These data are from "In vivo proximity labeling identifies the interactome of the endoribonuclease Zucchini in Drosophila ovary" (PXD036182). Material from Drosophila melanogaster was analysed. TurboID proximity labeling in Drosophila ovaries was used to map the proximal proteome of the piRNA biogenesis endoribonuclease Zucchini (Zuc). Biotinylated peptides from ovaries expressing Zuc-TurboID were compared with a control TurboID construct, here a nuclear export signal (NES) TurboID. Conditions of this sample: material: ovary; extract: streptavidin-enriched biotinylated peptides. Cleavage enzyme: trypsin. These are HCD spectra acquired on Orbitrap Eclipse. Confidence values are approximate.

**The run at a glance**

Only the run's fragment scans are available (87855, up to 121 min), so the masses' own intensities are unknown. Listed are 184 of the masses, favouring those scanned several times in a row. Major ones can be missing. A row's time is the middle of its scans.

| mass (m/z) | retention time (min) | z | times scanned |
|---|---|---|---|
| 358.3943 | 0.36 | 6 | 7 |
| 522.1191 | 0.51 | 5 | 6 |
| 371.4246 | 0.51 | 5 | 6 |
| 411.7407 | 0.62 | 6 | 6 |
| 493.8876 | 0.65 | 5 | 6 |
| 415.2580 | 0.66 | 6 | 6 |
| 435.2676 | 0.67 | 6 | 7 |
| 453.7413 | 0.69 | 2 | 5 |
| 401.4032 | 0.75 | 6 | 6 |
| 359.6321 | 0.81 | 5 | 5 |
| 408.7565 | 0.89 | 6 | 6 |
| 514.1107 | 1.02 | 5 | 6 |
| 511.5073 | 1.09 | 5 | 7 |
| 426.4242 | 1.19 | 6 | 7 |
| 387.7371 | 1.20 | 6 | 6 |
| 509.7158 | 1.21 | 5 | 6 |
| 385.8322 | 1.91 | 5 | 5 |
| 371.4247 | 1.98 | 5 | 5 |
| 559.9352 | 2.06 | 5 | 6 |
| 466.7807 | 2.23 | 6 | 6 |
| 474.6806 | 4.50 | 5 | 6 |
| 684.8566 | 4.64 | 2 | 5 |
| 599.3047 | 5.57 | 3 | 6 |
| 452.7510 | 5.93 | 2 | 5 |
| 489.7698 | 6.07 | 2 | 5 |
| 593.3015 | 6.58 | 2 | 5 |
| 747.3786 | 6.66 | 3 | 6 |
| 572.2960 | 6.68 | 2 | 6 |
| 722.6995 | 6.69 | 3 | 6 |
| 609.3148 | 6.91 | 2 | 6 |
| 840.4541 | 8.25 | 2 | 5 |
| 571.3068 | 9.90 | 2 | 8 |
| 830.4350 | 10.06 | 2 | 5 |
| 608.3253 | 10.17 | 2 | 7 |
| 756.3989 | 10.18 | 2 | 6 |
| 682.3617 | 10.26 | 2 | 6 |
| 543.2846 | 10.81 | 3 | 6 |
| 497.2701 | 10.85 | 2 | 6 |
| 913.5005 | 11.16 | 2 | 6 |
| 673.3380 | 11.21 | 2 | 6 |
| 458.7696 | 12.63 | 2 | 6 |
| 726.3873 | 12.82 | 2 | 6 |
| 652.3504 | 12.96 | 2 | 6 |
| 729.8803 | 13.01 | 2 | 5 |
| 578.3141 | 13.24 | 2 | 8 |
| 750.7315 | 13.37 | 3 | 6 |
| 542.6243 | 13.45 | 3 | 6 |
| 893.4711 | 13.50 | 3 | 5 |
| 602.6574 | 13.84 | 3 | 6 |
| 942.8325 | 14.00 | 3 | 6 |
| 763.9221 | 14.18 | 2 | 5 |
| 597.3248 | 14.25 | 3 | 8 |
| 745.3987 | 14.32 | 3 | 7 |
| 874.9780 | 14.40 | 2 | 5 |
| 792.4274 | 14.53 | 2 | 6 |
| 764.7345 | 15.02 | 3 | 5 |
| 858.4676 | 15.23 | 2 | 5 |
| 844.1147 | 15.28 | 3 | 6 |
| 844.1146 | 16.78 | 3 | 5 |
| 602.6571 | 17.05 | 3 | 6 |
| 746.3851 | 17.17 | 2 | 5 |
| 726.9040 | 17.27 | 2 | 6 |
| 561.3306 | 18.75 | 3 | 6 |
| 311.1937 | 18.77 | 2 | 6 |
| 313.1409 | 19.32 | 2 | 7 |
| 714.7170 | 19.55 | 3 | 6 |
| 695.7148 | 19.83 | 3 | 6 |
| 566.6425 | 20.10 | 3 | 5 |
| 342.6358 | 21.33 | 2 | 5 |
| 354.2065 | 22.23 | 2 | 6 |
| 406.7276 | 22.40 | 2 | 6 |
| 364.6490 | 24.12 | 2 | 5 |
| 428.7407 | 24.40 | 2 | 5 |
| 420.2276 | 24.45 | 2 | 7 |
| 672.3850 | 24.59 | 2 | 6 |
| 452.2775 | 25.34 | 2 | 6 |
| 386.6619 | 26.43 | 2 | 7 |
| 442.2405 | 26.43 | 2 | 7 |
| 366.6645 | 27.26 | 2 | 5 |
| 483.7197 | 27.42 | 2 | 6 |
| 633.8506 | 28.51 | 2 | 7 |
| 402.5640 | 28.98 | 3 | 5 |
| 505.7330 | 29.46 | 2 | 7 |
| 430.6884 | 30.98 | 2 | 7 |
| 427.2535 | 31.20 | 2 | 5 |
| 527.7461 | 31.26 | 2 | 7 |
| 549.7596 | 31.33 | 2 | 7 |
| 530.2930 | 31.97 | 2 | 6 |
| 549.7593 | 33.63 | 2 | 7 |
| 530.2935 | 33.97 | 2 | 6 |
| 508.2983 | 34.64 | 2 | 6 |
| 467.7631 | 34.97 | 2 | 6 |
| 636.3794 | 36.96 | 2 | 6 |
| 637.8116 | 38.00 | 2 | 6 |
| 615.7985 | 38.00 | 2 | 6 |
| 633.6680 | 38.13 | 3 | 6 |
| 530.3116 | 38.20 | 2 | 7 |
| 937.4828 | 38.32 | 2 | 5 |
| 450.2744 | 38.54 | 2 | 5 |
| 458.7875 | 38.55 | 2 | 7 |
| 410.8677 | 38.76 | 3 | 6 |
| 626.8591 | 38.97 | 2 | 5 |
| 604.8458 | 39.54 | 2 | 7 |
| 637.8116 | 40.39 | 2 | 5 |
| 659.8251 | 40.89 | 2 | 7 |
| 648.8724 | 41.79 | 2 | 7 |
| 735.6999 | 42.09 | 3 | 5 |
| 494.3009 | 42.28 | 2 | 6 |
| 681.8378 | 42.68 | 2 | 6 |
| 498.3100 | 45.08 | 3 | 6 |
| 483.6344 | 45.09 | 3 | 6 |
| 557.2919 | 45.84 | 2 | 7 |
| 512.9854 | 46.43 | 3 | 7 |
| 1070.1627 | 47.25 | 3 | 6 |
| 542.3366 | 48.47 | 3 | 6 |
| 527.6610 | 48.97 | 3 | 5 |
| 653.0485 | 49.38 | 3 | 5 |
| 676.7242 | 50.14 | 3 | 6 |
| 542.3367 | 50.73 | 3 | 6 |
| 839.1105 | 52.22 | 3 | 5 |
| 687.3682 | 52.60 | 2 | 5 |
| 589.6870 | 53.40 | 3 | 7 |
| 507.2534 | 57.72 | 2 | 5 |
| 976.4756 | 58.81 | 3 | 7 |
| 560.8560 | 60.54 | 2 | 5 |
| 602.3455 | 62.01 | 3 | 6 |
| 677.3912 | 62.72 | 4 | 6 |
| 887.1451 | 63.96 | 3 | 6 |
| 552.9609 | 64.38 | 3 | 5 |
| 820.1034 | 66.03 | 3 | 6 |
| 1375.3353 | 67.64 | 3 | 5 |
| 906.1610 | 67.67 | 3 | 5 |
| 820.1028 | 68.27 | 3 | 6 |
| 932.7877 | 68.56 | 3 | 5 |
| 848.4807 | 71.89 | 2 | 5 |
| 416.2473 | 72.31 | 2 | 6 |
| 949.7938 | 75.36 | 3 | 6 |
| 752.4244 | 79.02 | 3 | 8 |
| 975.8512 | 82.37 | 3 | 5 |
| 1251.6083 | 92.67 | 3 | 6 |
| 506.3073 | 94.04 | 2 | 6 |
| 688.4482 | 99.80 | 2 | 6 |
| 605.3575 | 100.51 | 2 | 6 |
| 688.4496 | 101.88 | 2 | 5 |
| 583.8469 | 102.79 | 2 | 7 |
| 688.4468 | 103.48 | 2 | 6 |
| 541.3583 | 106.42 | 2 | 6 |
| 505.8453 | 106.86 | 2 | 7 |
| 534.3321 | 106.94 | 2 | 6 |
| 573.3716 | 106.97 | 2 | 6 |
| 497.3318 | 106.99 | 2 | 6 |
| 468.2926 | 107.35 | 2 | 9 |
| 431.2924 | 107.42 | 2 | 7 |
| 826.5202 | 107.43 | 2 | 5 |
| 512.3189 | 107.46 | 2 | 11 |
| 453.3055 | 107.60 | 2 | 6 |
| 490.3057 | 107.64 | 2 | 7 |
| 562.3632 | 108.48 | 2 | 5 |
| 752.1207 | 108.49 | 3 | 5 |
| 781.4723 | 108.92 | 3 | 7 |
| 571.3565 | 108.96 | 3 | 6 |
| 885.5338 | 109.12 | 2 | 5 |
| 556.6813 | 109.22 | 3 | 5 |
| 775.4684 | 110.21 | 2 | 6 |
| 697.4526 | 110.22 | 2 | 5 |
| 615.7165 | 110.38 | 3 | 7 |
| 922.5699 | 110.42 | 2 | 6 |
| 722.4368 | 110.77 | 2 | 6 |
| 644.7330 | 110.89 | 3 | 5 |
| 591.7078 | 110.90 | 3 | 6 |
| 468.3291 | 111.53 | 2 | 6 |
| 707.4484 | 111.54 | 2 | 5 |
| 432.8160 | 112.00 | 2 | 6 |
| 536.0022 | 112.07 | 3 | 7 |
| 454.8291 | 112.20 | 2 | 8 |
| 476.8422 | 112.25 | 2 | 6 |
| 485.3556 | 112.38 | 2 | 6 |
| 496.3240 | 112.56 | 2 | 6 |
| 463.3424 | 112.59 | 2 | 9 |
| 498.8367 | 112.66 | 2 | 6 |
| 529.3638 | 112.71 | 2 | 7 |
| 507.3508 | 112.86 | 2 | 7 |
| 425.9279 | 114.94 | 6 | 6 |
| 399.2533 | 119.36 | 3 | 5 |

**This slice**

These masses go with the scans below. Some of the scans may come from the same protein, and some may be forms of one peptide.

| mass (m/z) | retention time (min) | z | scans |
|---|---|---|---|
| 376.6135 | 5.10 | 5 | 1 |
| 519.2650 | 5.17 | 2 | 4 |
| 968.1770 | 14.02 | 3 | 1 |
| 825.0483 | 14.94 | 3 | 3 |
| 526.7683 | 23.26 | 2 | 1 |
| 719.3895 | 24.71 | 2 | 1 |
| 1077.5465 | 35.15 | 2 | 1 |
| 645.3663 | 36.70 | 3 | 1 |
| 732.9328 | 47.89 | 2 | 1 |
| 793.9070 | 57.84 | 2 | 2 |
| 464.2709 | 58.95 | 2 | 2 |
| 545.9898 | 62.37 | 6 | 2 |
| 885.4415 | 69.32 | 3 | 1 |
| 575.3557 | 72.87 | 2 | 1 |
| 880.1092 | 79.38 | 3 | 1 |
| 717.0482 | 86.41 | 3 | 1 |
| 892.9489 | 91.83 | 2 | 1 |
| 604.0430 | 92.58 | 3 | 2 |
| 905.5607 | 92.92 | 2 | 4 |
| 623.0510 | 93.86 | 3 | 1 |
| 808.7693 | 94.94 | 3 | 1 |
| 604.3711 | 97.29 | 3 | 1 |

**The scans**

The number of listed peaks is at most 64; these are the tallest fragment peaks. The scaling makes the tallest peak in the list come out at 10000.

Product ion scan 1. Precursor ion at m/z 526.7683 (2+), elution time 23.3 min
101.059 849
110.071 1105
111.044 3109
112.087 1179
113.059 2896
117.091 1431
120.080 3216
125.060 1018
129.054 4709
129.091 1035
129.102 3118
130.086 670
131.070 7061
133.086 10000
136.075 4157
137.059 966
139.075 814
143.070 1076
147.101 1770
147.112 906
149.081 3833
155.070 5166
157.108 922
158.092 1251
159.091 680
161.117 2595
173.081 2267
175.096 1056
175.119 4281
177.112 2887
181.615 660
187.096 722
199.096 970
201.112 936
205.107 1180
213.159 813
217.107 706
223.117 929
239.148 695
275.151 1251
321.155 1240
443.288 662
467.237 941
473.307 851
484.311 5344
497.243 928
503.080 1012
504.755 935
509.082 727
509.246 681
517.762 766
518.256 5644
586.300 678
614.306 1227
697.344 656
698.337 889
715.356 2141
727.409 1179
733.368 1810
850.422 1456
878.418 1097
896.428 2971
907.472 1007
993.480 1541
Proposed peptide: RYFFTYR
Confidence: firm
Protein: Unc-112-related protein (Fit1, Q9VZI3)
Fragment matches: 112.09: Imm-R-NH3 | 120.08: Imm-F | 136.08: Imm-Y | 157.11: y_1-H2O | 158.09: y_1-NH3 | 175.12: y_1 | 321.16: y_2-NH3 | 467.24: b_3 | 517.76: p-H2O(2+) | 518.26: p-NH3(2+) | 586.30: y_4 | 614.31: b_4 | 697.34: b_5-H2O | 715.36: b_5 | 733.37: y_5 | 850.42: a_6 | 878.42: b_6 | 896.43: y_6

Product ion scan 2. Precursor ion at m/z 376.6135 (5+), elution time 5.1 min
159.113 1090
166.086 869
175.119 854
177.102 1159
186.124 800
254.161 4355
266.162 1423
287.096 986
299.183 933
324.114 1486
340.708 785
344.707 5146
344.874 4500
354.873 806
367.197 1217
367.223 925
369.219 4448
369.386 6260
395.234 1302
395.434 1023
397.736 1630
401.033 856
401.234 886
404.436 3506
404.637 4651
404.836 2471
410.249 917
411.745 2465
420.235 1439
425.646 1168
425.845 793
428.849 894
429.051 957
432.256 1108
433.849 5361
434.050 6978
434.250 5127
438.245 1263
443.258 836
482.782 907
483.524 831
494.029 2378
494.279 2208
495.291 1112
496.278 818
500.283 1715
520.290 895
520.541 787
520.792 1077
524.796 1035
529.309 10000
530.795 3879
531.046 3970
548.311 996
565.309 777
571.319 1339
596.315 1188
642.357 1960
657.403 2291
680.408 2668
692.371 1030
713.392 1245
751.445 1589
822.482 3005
Proposed peptide: VKGGSAAAAASSVAAGKKGYK
Confidence: firm
Protein: Chorion protein S18 (Cp18, P07184)
Fragment matches: 340.71: y_6(2+) | 367.20: y_3 | 411.75: y_8(2+) | 495.29: y_4 | 496.28: y_10-NH3(2+) | 500.28: b_6 | 548.31: y_11(2+) | 571.32: b_7 | 642.36: b_8 | 680.41: y_6 | 713.39: b_9 | 751.45: y_7 | 822.48: y_8
Probable co-eluting peptide: RPPSTGIHKPGSLR, charge 4, m/z 376.47; its peaks: 175.12: y_1 | 254.16: b_2 | 432.26: y_4 | 438.25: b_4 | 529.31: y_5 | 596.32: b_6 | 657.40: y_6

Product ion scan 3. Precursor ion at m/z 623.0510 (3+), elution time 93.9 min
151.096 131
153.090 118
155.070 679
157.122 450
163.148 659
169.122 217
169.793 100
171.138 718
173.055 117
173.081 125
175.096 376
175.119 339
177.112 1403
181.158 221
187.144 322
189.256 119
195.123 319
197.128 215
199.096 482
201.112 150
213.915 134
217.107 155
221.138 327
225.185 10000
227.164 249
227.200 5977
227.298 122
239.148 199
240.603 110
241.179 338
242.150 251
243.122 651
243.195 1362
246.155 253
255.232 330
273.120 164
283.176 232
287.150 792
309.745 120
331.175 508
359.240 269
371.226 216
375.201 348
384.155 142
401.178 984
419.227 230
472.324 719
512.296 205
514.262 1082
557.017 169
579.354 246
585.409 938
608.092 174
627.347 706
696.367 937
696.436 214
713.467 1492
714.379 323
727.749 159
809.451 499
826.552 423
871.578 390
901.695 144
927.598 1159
Proposed peptide: (+57.02)-TNQIISLITLQILLAR
Confidence: fair
Protein: Chorion peroxidase (Pxt, Q9VEG6), if the peptide is right
Fragment matches: 175.12: y_1 | 246.16: y_2 | 273.12: b_2 | 359.24: y_3 | 384.16: b_3-NH3 | 401.18: b_3 | 472.32: y_4 | 514.26: b_4 | 585.41: y_5 | 627.35: b_5 | 696.37: b_6-H2O | 696.44: y_6-NH3 | 713.47: y_6 | 714.38: b_6 | 809.45: b_7-H2O | 826.55: y_7 | 927.60: y_8

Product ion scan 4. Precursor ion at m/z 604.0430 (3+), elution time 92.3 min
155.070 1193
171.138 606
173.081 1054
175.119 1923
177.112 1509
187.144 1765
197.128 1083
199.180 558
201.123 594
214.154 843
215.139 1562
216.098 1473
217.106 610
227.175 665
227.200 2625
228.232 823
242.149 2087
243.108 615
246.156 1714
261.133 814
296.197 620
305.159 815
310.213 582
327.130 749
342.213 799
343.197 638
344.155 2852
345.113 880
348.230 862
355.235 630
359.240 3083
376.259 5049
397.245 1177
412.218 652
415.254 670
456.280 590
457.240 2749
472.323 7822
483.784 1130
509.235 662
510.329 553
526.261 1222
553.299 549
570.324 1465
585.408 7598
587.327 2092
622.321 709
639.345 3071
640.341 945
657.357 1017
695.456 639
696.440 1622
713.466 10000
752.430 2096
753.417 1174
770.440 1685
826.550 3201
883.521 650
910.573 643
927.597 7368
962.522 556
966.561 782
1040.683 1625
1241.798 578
Proposed peptide: TNQIISLITLQILLAR
Confidence: firm
Protein: Chorion peroxidase (Pxt, Q9VEG6)
Fragment matches: 175.12: y_1 | 187.14: int IT-CO | 197.13: int IT-H2O | 199.18: int II-CO | 201.12: int IS | 214.15: int QI-CO | 215.14: int IT | 216.10: b_2 | 227.18: int II | 242.15: int QI | 243.11: int NQ | 246.16: y_2 | 327.13: b_3-NH3 | 342.21: y_3-NH3 | 343.20: int TLQ | 344.16: b_3 | 355.24: int QII | 359.24: y_3 | 415.25: int SLIT | 456.28: int ITLQ | 457.24: b_4 | 472.32: y_4 | 553.30: b_5-NH3 | 570.32: b_5 | 585.41: y_5 | 639.35: b_6-H2O | 657.36: b_6 | 696.44: y_6-NH3 | 713.47: y_6 | 752.43: b_7-H2O | 753.42: b_7-NH3 | 770.44: b_7 | 826.55: y_7 | 883.52: b_8 | 910.57: y_8-NH3 | 927.60: y_8 | 966.56: b_9-H2O | 1040.68: y_9

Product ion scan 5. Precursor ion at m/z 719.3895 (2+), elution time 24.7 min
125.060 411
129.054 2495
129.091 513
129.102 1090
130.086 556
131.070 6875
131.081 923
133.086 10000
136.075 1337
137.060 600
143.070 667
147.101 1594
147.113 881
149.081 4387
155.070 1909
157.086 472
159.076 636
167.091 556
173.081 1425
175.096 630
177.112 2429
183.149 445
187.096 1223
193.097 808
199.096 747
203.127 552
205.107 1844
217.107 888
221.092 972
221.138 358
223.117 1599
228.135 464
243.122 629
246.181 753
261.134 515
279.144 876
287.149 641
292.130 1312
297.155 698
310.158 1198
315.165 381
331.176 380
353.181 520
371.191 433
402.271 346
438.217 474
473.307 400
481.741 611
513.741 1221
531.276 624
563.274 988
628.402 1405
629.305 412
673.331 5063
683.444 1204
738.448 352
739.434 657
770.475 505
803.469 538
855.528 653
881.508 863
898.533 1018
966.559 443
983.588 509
Proposed peptide: GYAYQVQPALTVK
Confidence: good
Protein: Chorion protein S18 (Cp18, P07184)
Fragment matches: 129.10: y_1-H2O | 130.09: y_1-NH3 | 136.08: Imm-Y | 147.11: y_1 | 193.10: a_2 | 221.09: b_2 | 246.18: y_2 | 292.13: b_3 | 628.40: y_6 | 738.45: y_7-H2O | 739.43: y_7-NH3 | 855.53: y_8 | 966.56: y_9-NH3 | 983.59: y_9

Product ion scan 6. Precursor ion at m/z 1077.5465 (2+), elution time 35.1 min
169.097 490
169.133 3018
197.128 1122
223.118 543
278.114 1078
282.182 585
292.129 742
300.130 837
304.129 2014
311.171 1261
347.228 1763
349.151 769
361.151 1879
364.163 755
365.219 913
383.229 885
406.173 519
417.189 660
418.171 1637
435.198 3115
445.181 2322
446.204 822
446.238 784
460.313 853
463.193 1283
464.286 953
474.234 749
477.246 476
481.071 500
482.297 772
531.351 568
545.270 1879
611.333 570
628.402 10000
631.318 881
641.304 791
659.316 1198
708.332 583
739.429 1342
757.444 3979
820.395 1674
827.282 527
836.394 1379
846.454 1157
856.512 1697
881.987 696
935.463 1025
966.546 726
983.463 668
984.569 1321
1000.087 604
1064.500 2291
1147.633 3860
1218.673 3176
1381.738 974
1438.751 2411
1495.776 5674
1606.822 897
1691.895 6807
Proposed peptide: GGYGGAPVGGYAYQVQ(+0.98)PALTVK
Confidence: firm
Protein: Chorion protein S18 (Cp18, P07184)
Fragment matches: 169.10: int AP | 169.13: int PV-CO | 197.13: int PV | 278.11: b_3 | 282.18: int PAL | 292.13: int YQ | 311.17: int PVGG | 347.23: y_3 | 349.15: int YGGA | 383.23: int PALT | 435.20: a_6 | 445.18: b_6-H2O | 460.31: y_4 | 463.19: b_6 | 474.23: int PVGGY | 482.30: int PALTV | 531.35: y_5 | 545.27: int PVGGYA | 628.40: y_6 | 631.32: a_8 | 641.30: b_8-H2O | 659.32: b_8 | 739.43: y_7-H2O | 757.44: y_7 | 846.45: y_16(2+) | 856.51: y_8 | 984.57: y_9 | 1147.63: y_10 | 1218.67: y_11 | 1381.74: y_12 | 1438.75: y_13 | 1495.78: y_14 | 1691.90: y_16

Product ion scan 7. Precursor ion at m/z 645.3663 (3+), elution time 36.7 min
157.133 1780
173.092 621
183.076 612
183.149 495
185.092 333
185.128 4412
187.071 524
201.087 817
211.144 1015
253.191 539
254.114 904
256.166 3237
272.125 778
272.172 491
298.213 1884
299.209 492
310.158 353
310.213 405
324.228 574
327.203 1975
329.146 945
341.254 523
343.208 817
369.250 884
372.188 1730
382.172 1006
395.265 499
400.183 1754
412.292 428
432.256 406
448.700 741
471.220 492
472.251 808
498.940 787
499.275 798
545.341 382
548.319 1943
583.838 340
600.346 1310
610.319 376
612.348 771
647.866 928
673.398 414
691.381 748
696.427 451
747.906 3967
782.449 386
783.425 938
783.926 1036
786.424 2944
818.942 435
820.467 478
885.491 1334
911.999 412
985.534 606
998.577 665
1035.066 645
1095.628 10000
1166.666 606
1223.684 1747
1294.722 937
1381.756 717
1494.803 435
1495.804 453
Proposed peptide: LALAAP(+15.99)SAGAPLVWKEAPR
Confidence: good
Protein: Chorion protein S18 (Cp18, P07184)
Fragment matches: 157.13: a_2 | 173.09: int P(+15.99)S-CO | 183.08: int P(+15.99)S-H2O | 183.15: int PL-CO | 185.09: int AP(+15.99) | 185.13: b_2 | 201.09: int P(+15.99)S | 211.14: int PL | 254.11: int AP(+15.99)S-H2O | 256.17: int ALA | 272.13: int AP(+15.99)S | 272.17: y_2 | 298.21: b_3 | 310.21: int PLV | 327.20: int ALAA | 329.15: int P(+15.99)SAG | 341.25: a_4 | 343.21: y_3 | 369.25: b_4 | 400.18: int P(+15.99)SAGA | 472.25: y_4 | 548.32: y_9(2+) | 583.84: y_10(2+) | 600.35: y_5 | 612.35: y_11(2+) | 647.87: y_12(2+) | 691.38: y_13(2+) | 747.91: y_14(2+) | 783.43: y_15(2+) | 783.93: y_15(2+) 13C | 786.42: y_6 | 818.94: y_16(2+) | 885.49: y_7 | 998.58: y_8 | 1095.63: y_9 | 1166.67: y_10 | 1223.68: y_11 | 1294.72: y_12 | 1381.76: y_13 | 1494.80: y_14 | 1495.80: y_14 13C

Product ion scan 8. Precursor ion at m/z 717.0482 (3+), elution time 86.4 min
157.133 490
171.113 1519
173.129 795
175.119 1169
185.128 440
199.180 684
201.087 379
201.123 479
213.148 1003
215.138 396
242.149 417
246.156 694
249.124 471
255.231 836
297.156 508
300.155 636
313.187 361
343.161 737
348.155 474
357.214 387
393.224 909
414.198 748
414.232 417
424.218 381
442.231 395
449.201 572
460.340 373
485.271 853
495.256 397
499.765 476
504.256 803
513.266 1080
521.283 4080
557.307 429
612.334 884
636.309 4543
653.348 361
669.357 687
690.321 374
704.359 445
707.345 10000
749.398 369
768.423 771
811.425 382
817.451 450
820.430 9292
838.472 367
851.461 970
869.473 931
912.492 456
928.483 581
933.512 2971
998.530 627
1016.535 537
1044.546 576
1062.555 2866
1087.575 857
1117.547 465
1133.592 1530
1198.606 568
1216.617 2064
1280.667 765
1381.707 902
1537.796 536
Proposed peptide: AVEGGVVGVTFAEIIADQFAR
Confidence: firm
Protein: Chorion peroxidase (Pxt, Q9VEG6)
Fragment matches: 157.13: int IA-CO | 171.11: b_2 | 173.13: int VT-CO | 175.12: y_1 | 185.13: int IA | 201.09: int AE | 201.12: int VT | 246.16: y_2 | 249.12: int TF | 300.16: b_3 | 313.19: int GGVV | 343.16: int VEGG | 348.16: int FAE | 357.21: int VGVT | 393.22: y_3 | 414.20: b_5 | 449.20: int TFAE | 485.27: a_6 | 495.26: b_6-H2O | 504.26: y_4-NH3 | 513.27: b_6 | 521.28: y_4 | 612.33: b_7 | 636.31: y_5 | 669.36: b_8 | 690.32: y_6-NH3 | 707.35: y_6 | 768.42: b_9 | 820.43: y_7 | 851.46: b_10-H2O | 869.47: b_10 | 933.51: y_8 | 998.53: b_11-H2O | 1016.54: b_11 | 1044.55: y_9-H2O | 1062.56: y_9 | 1087.58: b_12 | 1133.59: y_10 | 1198.61: b_13-H2O | 1216.62: b_13 | 1280.67: y_11 | 1381.71: y_12 | 1537.80: y_14

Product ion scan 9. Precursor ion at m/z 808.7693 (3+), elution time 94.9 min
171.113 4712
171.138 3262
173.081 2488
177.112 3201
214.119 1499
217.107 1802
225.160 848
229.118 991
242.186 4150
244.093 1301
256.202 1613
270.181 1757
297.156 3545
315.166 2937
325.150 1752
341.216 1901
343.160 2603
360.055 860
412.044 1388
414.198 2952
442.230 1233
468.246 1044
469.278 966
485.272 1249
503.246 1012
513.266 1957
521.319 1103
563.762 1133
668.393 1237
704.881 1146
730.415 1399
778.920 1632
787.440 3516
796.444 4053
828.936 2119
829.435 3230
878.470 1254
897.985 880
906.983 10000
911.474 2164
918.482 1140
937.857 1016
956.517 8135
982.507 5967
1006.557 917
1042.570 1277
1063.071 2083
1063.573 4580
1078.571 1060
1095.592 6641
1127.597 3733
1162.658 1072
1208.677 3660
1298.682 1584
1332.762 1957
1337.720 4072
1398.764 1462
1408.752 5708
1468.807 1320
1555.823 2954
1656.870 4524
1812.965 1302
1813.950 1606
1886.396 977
Against scan 8, the neutral mass is about 275.16 Da heavier. The peaks in common include that scan's b_2, b_5 and b_6. Moved by the same mass: scan 8's y_2 to 521.32 (y_4 here), y_3 to 668.39 (y_5 here), y_4 to 796.44 (y_6 here), y_5 to 911.47 (y_7 here), y_6 to 982.51 (y_8 here).
Proposed peptide: AVEGGVVGVTFAEIIADQFARFK
Confidence: firm
Protein: Chorion peroxidase (Pxt, Q9VEG6)
Fragment matches: 171.11: b_2 | 214.12: int GGV | 229.12: int VE | 244.09: int DQ | 343.16: int VEGG | 414.20: b_5 | 485.27: a_6 | 513.27: b_6 | 521.32: y_4 | 668.39: y_5 | 704.88: y_12(2+) | 796.44: y_6 | 828.94: y_14(2+) | 829.44: y_14(2+) 13C | 878.47: y_15(2+) | 897.99: y_16-H2O(2+) | 906.98: y_16(2+) | 911.47: y_7 | 956.52: y_17(2+) | 982.51: y_8 | 1063.07: y_20(2+) | 1063.57: y_20(2+) 13C | 1078.57: y_9-NH3 | 1095.59: y_9 | 1127.60: y_21(2+) | 1208.68: y_10 | 1337.72: y_11 | 1408.75: y_12 | 1555.82: y_13 | 1656.87: y_14 | 1812.97: y_16

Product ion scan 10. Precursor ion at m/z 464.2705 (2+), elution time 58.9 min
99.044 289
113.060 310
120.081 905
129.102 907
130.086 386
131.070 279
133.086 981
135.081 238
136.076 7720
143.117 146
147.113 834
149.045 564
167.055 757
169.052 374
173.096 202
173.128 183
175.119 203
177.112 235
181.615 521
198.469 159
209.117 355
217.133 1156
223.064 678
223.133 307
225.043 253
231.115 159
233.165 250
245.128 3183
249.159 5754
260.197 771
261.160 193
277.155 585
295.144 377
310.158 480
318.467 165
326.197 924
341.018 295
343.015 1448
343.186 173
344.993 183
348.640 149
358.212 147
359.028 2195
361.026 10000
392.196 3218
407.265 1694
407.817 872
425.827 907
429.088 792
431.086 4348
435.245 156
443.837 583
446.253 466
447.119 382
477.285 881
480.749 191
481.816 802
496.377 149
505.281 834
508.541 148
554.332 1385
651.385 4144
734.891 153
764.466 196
Proposed peptide: YLPFFLK
Confidence: firm
Protein: NPC1 protein (Npc1a, Q9U5W1)
Fragment matches: 120.08: Imm-F | 129.10: y_1-H2O | 130.09: y_1-NH3 | 136.08: Imm-Y | 147.11: y_1 | 249.16: a_2 | 260.20: y_2 | 277.16: b_2 | 326.20: y_5(2+) | 358.21: int LPF | 392.20: int PFF | 407.27: y_3 | 505.28: int LPFF | 554.33: y_4 | 651.39: y_5 | 764.47: y_6

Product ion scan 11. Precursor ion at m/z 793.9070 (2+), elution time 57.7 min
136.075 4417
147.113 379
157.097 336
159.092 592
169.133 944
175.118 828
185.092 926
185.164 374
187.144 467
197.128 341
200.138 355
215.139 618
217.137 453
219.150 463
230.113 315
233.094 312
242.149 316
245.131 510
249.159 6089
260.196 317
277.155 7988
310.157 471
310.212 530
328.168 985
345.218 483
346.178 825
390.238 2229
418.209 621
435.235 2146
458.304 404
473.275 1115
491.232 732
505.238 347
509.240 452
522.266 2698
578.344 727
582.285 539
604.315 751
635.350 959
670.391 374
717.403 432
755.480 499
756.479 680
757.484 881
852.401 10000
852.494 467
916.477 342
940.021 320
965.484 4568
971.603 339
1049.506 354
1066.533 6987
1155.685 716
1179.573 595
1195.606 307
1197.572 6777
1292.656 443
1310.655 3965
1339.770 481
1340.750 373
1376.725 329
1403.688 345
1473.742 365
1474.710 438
Proposed peptide: LYIMTLGC(+57.02)LSPYR
Confidence: firm
Protein: Probable N-acetyltransferase san (san, Q9NHD5)
Fragment matches: 136.08: Imm-Y | 157.10: int SP-CO | 175.12: y_1 | 185.09: int SP | 187.14: int TL-CO | 197.13: int TL-H2O | 215.14: int TL | 217.14: int IM-CO | 233.09: int MT | 245.13: int IM | 249.16: a_2 | 277.16: b_2 | 328.17: int IMT-H2O | 346.18: int IMT | 390.24: b_3 | 418.21: y_3-NH3 | 435.24: y_3 | 505.24: y_4-NH3 | 509.24: int YIMT | 522.27: y_4 | 604.32: b_5-H2O | 635.35: y_5 | 717.40: b_6-H2O | 852.40: y_7 | 965.48: y_8 | 1049.51: y_9-NH3 | 1066.53: y_9 | 1179.57: y_10-H2O | 1197.57: y_10 | 1292.66: y_11-H2O | 1310.66: y_11

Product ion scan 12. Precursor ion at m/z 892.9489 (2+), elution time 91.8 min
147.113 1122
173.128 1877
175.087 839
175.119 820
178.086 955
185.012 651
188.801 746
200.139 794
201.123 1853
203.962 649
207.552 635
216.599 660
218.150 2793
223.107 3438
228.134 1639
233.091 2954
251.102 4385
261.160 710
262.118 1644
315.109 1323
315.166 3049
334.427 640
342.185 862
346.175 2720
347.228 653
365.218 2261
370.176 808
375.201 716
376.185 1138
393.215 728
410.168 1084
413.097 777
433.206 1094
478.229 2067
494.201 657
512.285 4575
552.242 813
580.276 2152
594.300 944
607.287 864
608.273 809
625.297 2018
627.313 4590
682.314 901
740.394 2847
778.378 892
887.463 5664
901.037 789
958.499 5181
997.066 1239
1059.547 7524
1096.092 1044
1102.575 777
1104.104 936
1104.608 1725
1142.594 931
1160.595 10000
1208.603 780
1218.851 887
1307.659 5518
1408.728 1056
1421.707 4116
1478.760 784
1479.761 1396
Proposed peptide: YSLNFTTAFIDFFAK
Confidence: firm
Protein: Fatty acid desaturase (Desat1, Q9U972)
Fragment matches: 147.11: y_1 | 200.14: y_2-H2O | 201.12: y_2-NH3 | 218.15: y_2 | 223.11: a_2 | 228.13: int LN | 233.09: b_2-H2O | 251.10: b_2 | 261.16: int FI | 262.12: int NF | 315.17: int SLN | 346.18: b_3-H2O | 365.22: y_3 | 375.20: int LNF | 376.19: int FID | 410.17: int DFF | 478.23: b_4 | 512.29: y_4 | 607.29: b_5-H2O | 608.27: b_5-NH3 | 625.30: b_5 | 627.31: y_5 | 740.39: y_6 | 887.46: y_7 | 958.50: y_8 | 1059.55: y_9 | 1142.59: y_10-H2O | 1160.60: y_10 | 1307.66: y_11 | 1421.71: y_12

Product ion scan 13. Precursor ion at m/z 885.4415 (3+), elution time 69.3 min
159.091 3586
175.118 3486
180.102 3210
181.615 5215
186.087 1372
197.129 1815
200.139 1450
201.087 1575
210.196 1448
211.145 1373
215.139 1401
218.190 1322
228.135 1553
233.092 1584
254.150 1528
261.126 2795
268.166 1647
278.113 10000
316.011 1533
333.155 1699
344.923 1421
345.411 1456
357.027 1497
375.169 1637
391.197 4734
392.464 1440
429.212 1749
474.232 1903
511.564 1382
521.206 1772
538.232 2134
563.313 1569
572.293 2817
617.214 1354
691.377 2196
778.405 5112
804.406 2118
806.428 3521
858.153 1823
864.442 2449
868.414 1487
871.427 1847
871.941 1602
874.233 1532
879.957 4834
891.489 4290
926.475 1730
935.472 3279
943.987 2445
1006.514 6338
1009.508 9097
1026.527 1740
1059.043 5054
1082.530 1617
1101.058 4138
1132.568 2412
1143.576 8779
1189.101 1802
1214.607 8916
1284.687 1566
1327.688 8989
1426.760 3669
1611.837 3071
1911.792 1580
Proposed peptide: YNLM(+15.99)VMQFGQVLAHDISQTSSIR
Confidence: firm
Protein: Chorion peroxidase (Pxt, Q9VEG6)
Fragment matches: 175.12: y_1 | 186.09: int GQ | 200.14: int NL-CO | 228.14: int NL | 261.13: int LM(+15.99) | 278.11: b_2 | 333.16: int QFG | 375.17: int NLM(+15.99) | 391.20: b_3 | 474.23: b_4-CH4SO | 521.21: b_4-NH3 | 538.23: b_4 | 563.31: y_5 | 572.29: y_10(2+) | 691.38: y_6 | 778.41: y_7 | 806.43: y_15(2+) | 879.96: y_16(2+) | 891.49: y_8 | 935.47: y_17-NH3(2+) | 943.99: y_17(2+) | 1006.51: y_9 | 1009.51: y_18(2+) | 1059.04: y_19(2+) | 1132.57: y_20(2+) | 1143.58: y_10 | 1189.10: y_21(2+) | 1214.61: y_11 | 1327.69: y_12 | 1426.76: y_13 | 1611.84: y_15

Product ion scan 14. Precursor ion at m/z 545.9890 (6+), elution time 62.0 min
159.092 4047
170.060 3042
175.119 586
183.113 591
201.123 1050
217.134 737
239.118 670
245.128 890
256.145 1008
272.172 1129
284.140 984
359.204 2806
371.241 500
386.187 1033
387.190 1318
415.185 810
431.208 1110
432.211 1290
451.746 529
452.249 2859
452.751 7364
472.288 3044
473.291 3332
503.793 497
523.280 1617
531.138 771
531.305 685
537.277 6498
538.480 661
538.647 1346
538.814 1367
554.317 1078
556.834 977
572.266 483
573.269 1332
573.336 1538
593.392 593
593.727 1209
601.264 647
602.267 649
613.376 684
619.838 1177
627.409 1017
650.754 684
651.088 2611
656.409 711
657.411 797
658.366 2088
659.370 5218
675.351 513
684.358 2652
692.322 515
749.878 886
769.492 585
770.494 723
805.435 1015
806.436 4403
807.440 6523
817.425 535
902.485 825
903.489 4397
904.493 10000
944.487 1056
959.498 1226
Proposed peptide: no confident match

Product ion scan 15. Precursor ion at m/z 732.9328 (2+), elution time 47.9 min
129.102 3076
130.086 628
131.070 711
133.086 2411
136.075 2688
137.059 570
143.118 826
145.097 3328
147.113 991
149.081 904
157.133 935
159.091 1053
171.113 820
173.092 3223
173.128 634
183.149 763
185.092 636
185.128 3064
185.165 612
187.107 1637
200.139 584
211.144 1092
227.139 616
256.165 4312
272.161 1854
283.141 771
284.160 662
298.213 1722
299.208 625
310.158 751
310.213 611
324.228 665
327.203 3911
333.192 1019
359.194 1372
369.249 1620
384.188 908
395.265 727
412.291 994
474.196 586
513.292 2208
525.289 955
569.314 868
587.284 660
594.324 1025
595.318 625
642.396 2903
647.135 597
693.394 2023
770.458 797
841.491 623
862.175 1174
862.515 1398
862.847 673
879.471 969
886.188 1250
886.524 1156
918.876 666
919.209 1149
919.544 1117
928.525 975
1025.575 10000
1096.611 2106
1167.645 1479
Relative to scan 7, this peptide measures about 469.23 Da lighter. Recurring here: that scan's b_2, b_3 and b_4. Shifted by that mass, divided by the ion's charge: scan 7's y_14 to 1025.58 (y_10 here), y_14(2+) to 513.29 (y_10(2+) here).
Proposed peptide: LALAAPSAGAPLVWK
Confidence: firm
Protein: Chorion protein S18 (Cp18, P07184)
Fragment matches: 129.10: y_1-H2O | 130.09: y_1-NH3 | 147.11: y_1 | 157.13: a_2 | 159.09: Imm-W | 185.13: b_2 | 256.17: int ALA | 298.21: b_3 | 310.21: int PLV | 327.20: int ALAA | 333.19: y_2 | 369.25: b_4 | 384.19: int PSAGA | 513.29: y_10(2+) | 642.40: y_5 | 770.46: y_7 | 841.49: y_8 | 928.53: y_9 | 1025.58: y_10 | 1096.61: y_11 | 1167.65: y_12

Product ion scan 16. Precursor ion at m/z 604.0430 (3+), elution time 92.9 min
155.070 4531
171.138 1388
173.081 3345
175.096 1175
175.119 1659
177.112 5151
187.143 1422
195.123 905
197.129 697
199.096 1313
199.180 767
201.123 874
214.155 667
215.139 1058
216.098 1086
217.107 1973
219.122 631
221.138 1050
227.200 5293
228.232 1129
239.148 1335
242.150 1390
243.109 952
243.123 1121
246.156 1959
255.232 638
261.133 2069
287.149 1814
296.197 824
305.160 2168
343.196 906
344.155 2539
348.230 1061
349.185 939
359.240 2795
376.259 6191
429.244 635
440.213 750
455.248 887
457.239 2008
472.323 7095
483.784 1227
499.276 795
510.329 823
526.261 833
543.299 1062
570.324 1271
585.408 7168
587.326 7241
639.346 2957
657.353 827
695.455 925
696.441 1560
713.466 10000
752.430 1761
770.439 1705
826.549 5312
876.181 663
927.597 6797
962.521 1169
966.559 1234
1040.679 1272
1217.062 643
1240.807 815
Same precursor as scan 4. Shared peaks include that scan's y_2, y_3, y_4, y_5, y_6, y_7, y_8 and y_9.
Proposed peptide: TNQIISLITLQILLAR
Confidence: firm
Protein: Chorion peroxidase (Pxt, Q9VEG6)
Fragment matches: 175.12: y_1 | 187.14: int IT-CO | 197.13: int IT-H2O | 201.12: int IS | 214.16: int QI-CO | 215.14: int IT | 216.10: b_2 | 242.15: int QI | 243.11: int NQ | 246.16: y_2 | 343.20: int TLQ | 344.16: b_3 | 359.24: y_3 | 429.24: a_4 | 440.21: b_4-NH3 | 457.24: b_4 | 472.32: y_4 | 570.32: b_5 | 585.41: y_5 | 639.35: b_6-H2O | 657.35: b_6 | 696.44: y_6-NH3 | 713.47: y_6 | 752.43: b_7-H2O | 770.44: b_7 | 826.55: y_7 | 927.60: y_8 | 966.56: b_9-H2O | 1040.68: y_9 | 1240.81: y_11

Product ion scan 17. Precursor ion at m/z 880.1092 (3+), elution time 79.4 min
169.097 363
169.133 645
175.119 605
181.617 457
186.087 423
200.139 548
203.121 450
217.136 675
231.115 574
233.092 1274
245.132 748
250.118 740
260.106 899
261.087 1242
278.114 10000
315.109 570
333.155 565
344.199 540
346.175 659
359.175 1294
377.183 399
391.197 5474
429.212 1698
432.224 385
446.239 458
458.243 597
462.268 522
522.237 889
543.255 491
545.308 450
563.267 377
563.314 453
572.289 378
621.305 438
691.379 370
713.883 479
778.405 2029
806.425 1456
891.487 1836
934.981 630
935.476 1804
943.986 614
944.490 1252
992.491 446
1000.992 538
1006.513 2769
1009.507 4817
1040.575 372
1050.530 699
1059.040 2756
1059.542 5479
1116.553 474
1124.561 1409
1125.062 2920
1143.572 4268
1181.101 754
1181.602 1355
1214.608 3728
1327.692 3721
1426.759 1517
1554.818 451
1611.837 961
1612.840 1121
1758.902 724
Against scan 13, this peptide measures about 16.00 Da lighter. The peaks in common include that scan's y_11, y_12, y_13, y_15, y_15(2+), y_17(2+), y_18(2+) and y_19(2+). Moved by the same mass, divided by the ion's charge: that scan's b_4 to 522.24, y_20(2+) to 1124.56, y_21(2+) to 1181.10.
Proposed peptide: YNLMVMQFGQVLAHDISQTSSIR
Confidence: firm
Protein: Chorion peroxidase (Pxt, Q9VEG6)
Fragment matches: 175.12: y_1 | 186.09: int GQ | 203.12: int MV-CO | 217.14: int LM-CO | 231.12: int MV | 245.13: int LM | 250.12: a_2 | 260.11: int MQ | 261.09: b_2-NH3 | 278.11: b_2 | 333.16: int QFG | 344.20: int LMV | 359.18: int NLM | 391.20: b_3 | 432.22: int FGQV | 458.24: int NLMV | 462.27: y_4 | 522.24: b_4 | 545.31: y_5-H2O | 563.31: y_5 | 572.29: y_10(2+) | 621.31: b_5 | 713.88: y_13(2+) | 778.41: y_7 | 806.43: y_15(2+) | 891.49: y_8 | 934.98: y_17-H2O(2+) | 935.48: y_17-NH3(2+) | 943.99: y_17(2+) | 944.49: y_17(2+) 13C | 1000.99: y_18-NH3(2+) | 1006.51: y_9 | 1009.51: y_18(2+) | 1050.53: y_19-NH3(2+) | 1059.04: y_19(2+) | 1059.54: y_19(2+) 13C | 1124.56: y_20(2+) | 1125.06: y_20(2+) 13C | 1143.57: y_10 | 1181.10: y_21(2+) | 1181.60: y_21(2+) 13C | 1214.61: y_11 | 1327.69: y_12 | 1426.76: y_13 | 1554.82: y_14 | 1611.84: y_15 | 1612.84: y_15 13C | 1758.90: y_16

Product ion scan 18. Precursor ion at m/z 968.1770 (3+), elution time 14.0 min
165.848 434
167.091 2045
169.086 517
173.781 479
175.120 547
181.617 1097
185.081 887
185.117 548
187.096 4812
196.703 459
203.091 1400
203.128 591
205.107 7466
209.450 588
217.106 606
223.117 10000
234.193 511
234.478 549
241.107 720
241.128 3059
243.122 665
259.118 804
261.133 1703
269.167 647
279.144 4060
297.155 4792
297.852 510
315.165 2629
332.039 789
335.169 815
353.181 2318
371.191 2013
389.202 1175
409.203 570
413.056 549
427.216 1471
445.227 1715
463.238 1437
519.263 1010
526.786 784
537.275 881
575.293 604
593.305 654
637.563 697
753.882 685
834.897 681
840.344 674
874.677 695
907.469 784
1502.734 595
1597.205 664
Proposed peptide: unassigned

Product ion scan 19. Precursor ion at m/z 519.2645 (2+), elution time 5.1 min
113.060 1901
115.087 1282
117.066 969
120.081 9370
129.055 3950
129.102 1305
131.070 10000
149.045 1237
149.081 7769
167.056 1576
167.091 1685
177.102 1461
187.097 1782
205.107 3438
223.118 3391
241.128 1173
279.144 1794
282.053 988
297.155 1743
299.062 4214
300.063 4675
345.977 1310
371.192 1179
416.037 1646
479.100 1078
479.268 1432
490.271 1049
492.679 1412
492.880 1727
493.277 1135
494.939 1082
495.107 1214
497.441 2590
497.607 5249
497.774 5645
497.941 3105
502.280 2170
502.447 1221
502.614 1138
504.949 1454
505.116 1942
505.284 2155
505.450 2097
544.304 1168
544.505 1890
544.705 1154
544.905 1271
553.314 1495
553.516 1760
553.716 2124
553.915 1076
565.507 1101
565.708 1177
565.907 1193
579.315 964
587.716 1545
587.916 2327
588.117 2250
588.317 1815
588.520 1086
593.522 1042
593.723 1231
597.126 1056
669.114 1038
Proposed peptide: no peptide assigned

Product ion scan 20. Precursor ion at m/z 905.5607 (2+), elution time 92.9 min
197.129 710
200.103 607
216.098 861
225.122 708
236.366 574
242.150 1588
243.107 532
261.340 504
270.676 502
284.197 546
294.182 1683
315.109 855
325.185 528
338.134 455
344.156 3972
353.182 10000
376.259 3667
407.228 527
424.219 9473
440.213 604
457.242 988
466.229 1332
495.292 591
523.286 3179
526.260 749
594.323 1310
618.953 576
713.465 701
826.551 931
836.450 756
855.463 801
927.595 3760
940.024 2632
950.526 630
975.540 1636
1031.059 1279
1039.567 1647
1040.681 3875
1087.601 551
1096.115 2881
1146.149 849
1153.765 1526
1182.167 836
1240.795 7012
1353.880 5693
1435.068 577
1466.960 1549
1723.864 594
The same neutral mass as scan 4, at another charge. Shared peaks include scan 4's b_2, b_3, b_4, y_6, y_7, y_8 and y_9.
Proposed peptide: TNQIISLITLQILLAR
Confidence: firm
Protein: Chorion peroxidase (Pxt, Q9VEG6)
Fragment matches: 216.10: b_2 | 344.16: b_3 | 440.21: b_4-NH3 | 457.24: b_4 | 713.47: y_6 | 826.55: y_7 | 927.60: y_8 | 1040.68: y_9 | 1153.77: y_10 | 1240.80: y_11 | 1353.88: y_12 | 1466.96: y_13

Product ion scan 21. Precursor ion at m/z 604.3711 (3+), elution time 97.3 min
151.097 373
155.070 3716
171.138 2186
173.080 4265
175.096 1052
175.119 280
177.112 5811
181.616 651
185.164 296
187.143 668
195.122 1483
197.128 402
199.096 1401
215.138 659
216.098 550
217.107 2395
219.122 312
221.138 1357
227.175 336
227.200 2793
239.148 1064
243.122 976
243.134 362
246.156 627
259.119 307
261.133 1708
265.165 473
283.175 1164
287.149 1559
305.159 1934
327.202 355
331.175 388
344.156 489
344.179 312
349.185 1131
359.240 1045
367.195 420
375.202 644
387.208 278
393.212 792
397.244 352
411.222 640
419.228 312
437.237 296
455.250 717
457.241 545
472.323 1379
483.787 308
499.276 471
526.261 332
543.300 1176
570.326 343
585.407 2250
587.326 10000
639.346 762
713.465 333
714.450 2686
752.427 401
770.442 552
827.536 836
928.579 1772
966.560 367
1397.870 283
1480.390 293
Relative to scan 4, the neutral mass is about 0.98 Da heavier. Recurring here: that scan's b_4, b_5, b_7, y_1, y_2, y_3, y_4 and y_5. Moved by the same mass: that scan's y_6 to 714.45, y_7 to 827.54, y_8 to 928.58.
Proposed peptide: TNQIISLITLQ(+0.98)ILLAR
Confidence: firm
Protein: Chorion peroxidase (Pxt, Q9VEG6)
Fragment matches: 175.12: y_1 | 216.10: b_2 | 246.16: y_2 | 344.16: b_3 | 344.18: int TLQ(+0.98) | 359.24: y_3 | 457.24: b_4 | 472.32: y_4 | 570.33: b_5 | 585.41: y_5 | 639.35: b_6-H2O | 714.45: y_6 | 752.43: b_7-H2O | 770.44: b_7 | 827.54: y_7 | 928.58: y_8 | 966.56: b_9-H2O

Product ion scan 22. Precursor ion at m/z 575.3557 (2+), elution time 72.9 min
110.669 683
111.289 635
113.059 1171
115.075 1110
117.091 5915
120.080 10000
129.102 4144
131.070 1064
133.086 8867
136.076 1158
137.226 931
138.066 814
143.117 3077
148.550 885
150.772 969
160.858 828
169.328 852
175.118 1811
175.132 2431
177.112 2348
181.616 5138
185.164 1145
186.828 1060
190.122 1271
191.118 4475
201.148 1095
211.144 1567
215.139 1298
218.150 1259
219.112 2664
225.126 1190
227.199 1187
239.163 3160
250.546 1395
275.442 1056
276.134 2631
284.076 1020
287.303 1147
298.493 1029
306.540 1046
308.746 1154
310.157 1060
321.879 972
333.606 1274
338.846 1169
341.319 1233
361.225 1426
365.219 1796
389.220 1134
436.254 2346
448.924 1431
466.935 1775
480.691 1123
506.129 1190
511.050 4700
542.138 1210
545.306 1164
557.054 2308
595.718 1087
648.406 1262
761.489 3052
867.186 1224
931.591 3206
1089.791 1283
Proposed peptide: FAGILVLAFAK
Confidence: firm
Protein: NPC1 protein (Npc1a, Q9U5W1)
Fragment matches: 120.08: Imm-F | 129.10: y_1-H2O | 191.12: a_2 | 218.15: y_2 | 219.11: b_2 | 276.13: b_3 | 361.23: a_4 | 365.22: y_3 | 389.22: b_4 | 436.25: y_4 | 648.41: y_6 | 761.49: y_7 | 931.59: y_9

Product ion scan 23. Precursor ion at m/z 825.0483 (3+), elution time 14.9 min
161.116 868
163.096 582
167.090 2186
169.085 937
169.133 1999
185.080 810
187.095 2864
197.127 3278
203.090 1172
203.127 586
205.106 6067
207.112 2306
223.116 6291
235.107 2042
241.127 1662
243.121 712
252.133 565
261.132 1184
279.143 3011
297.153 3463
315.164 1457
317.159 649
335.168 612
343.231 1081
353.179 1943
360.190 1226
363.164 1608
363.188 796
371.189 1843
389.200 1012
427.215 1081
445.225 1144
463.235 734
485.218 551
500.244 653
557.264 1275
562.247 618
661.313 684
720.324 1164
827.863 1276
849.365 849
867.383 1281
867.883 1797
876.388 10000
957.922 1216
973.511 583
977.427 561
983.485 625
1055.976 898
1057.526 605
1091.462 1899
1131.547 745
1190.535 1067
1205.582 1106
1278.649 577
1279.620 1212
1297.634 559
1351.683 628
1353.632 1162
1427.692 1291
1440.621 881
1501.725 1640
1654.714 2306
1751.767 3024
Proposed peptide: YAQPVYPP(+15.99)TSYVNQEYGHSEK
Confidence: fair
Protein: Chorion protein S18 (Cp18, P07184), if the peptide is right
Fragment matches: 169.13: int PV-CO | 197.13: int PV | 207.11: a_2 | 235.11: b_2 | 297.15: int AQP | 335.17: a_3 | 360.19: int PVY | 363.16: b_3 | 363.19: y_3 | 500.24: y_4 | 557.26: y_5 | 562.25: int PP(+15.99)TSY | 661.31: int PP(+15.99)TSYV | 720.32: y_6 | 827.86: y_14(2+) | 849.37: y_7 | 867.38: y_15-H2O(2+) | 867.88: y_15-NH3(2+) | 876.39: y_15(2+) | 957.92: y_16(2+) | 977.43: y_8 | 1055.98: b_18(2+) | 1091.46: y_9 | 1190.54: y_10 | 1440.62: y_12 | 1654.71: y_14 | 1751.77: y_15

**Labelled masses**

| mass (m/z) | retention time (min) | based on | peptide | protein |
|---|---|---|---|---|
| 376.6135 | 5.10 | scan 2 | VKGGSAAAAASSVAAGKKGYK | Cp18 |
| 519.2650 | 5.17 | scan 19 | not assigned | - |
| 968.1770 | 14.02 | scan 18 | not assigned | - |
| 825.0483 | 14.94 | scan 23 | YAQPVYPP(+15.99)TSYVNQEYGHSEK (uncertain) | Cp18, if the peptide is right |
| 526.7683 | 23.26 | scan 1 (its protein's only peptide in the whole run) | RYFFTYR | Fit1 (rests on one peptide) |
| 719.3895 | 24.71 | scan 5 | GYAYQVQPALTVK | Cp18 |
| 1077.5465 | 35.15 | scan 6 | GGYGGAPVGGYAYQVQ(+0.98)PALTVK | Cp18 |
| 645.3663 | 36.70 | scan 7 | LALAAP(+15.99)SAGAPLVWKEAPR | Cp18 |
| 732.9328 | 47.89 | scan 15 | LALAAPSAGAPLVWK | Cp18 |
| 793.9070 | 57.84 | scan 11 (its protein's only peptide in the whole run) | LYIMTLGC(+57.02)LSPYR | san (rests on one peptide) |
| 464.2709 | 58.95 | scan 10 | YLPFFLK | Npc1a |
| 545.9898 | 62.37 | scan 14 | not assigned | - |
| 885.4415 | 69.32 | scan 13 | YNLM(+15.99)VMQFGQVLAHDISQTSSIR | Pxt |
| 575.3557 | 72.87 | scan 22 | FAGILVLAFAK | Npc1a |
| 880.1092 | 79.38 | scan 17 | YNLMVMQFGQVLAHDISQTSSIR | Pxt |
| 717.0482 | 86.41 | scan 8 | AVEGGVVGVTFAEIIADQFAR | Pxt |
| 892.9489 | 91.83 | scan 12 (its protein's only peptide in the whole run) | YSLNFTTAFIDFFAK | Desat1 (rests on one peptide) |
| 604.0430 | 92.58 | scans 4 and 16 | TNQIISLITLQILLAR | Pxt |
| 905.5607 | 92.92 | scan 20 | TNQIISLITLQILLAR | Pxt |
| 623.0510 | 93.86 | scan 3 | (+57.02)-TNQIISLITLQILLAR (uncertain) | Pxt, if the peptide is right |
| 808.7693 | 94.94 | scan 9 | AVEGGVVGVTFAEIIADQFARFK | Pxt |
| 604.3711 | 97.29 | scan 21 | TNQIISLITLQ(+0.98)ILLAR | Pxt |

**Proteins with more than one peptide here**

- Scans 2, 5, 6, 7 and 15: 5 peptides of Chorion protein S18 (Cp18, P07184). These scans cover residues 25-46, 108-126 and 148-168 of its 172 residues. Scan 23 may belong here too.
- Scans 4, 8, 9, 13, 16, 17, 20 and 21: 4 peptides of Chorion peroxidase (Pxt, Q9VEG6). These scans cover residues 307-329, 465-480 and 707-729 of its 809 residues. Scan 3 may belong here too.
- Scans 10 and 22: 2 peptides of NPC1 protein (Npc1a, Q9U5W1). These scans cover residues 996-1002 and 1216-1226 of its 1287 residues.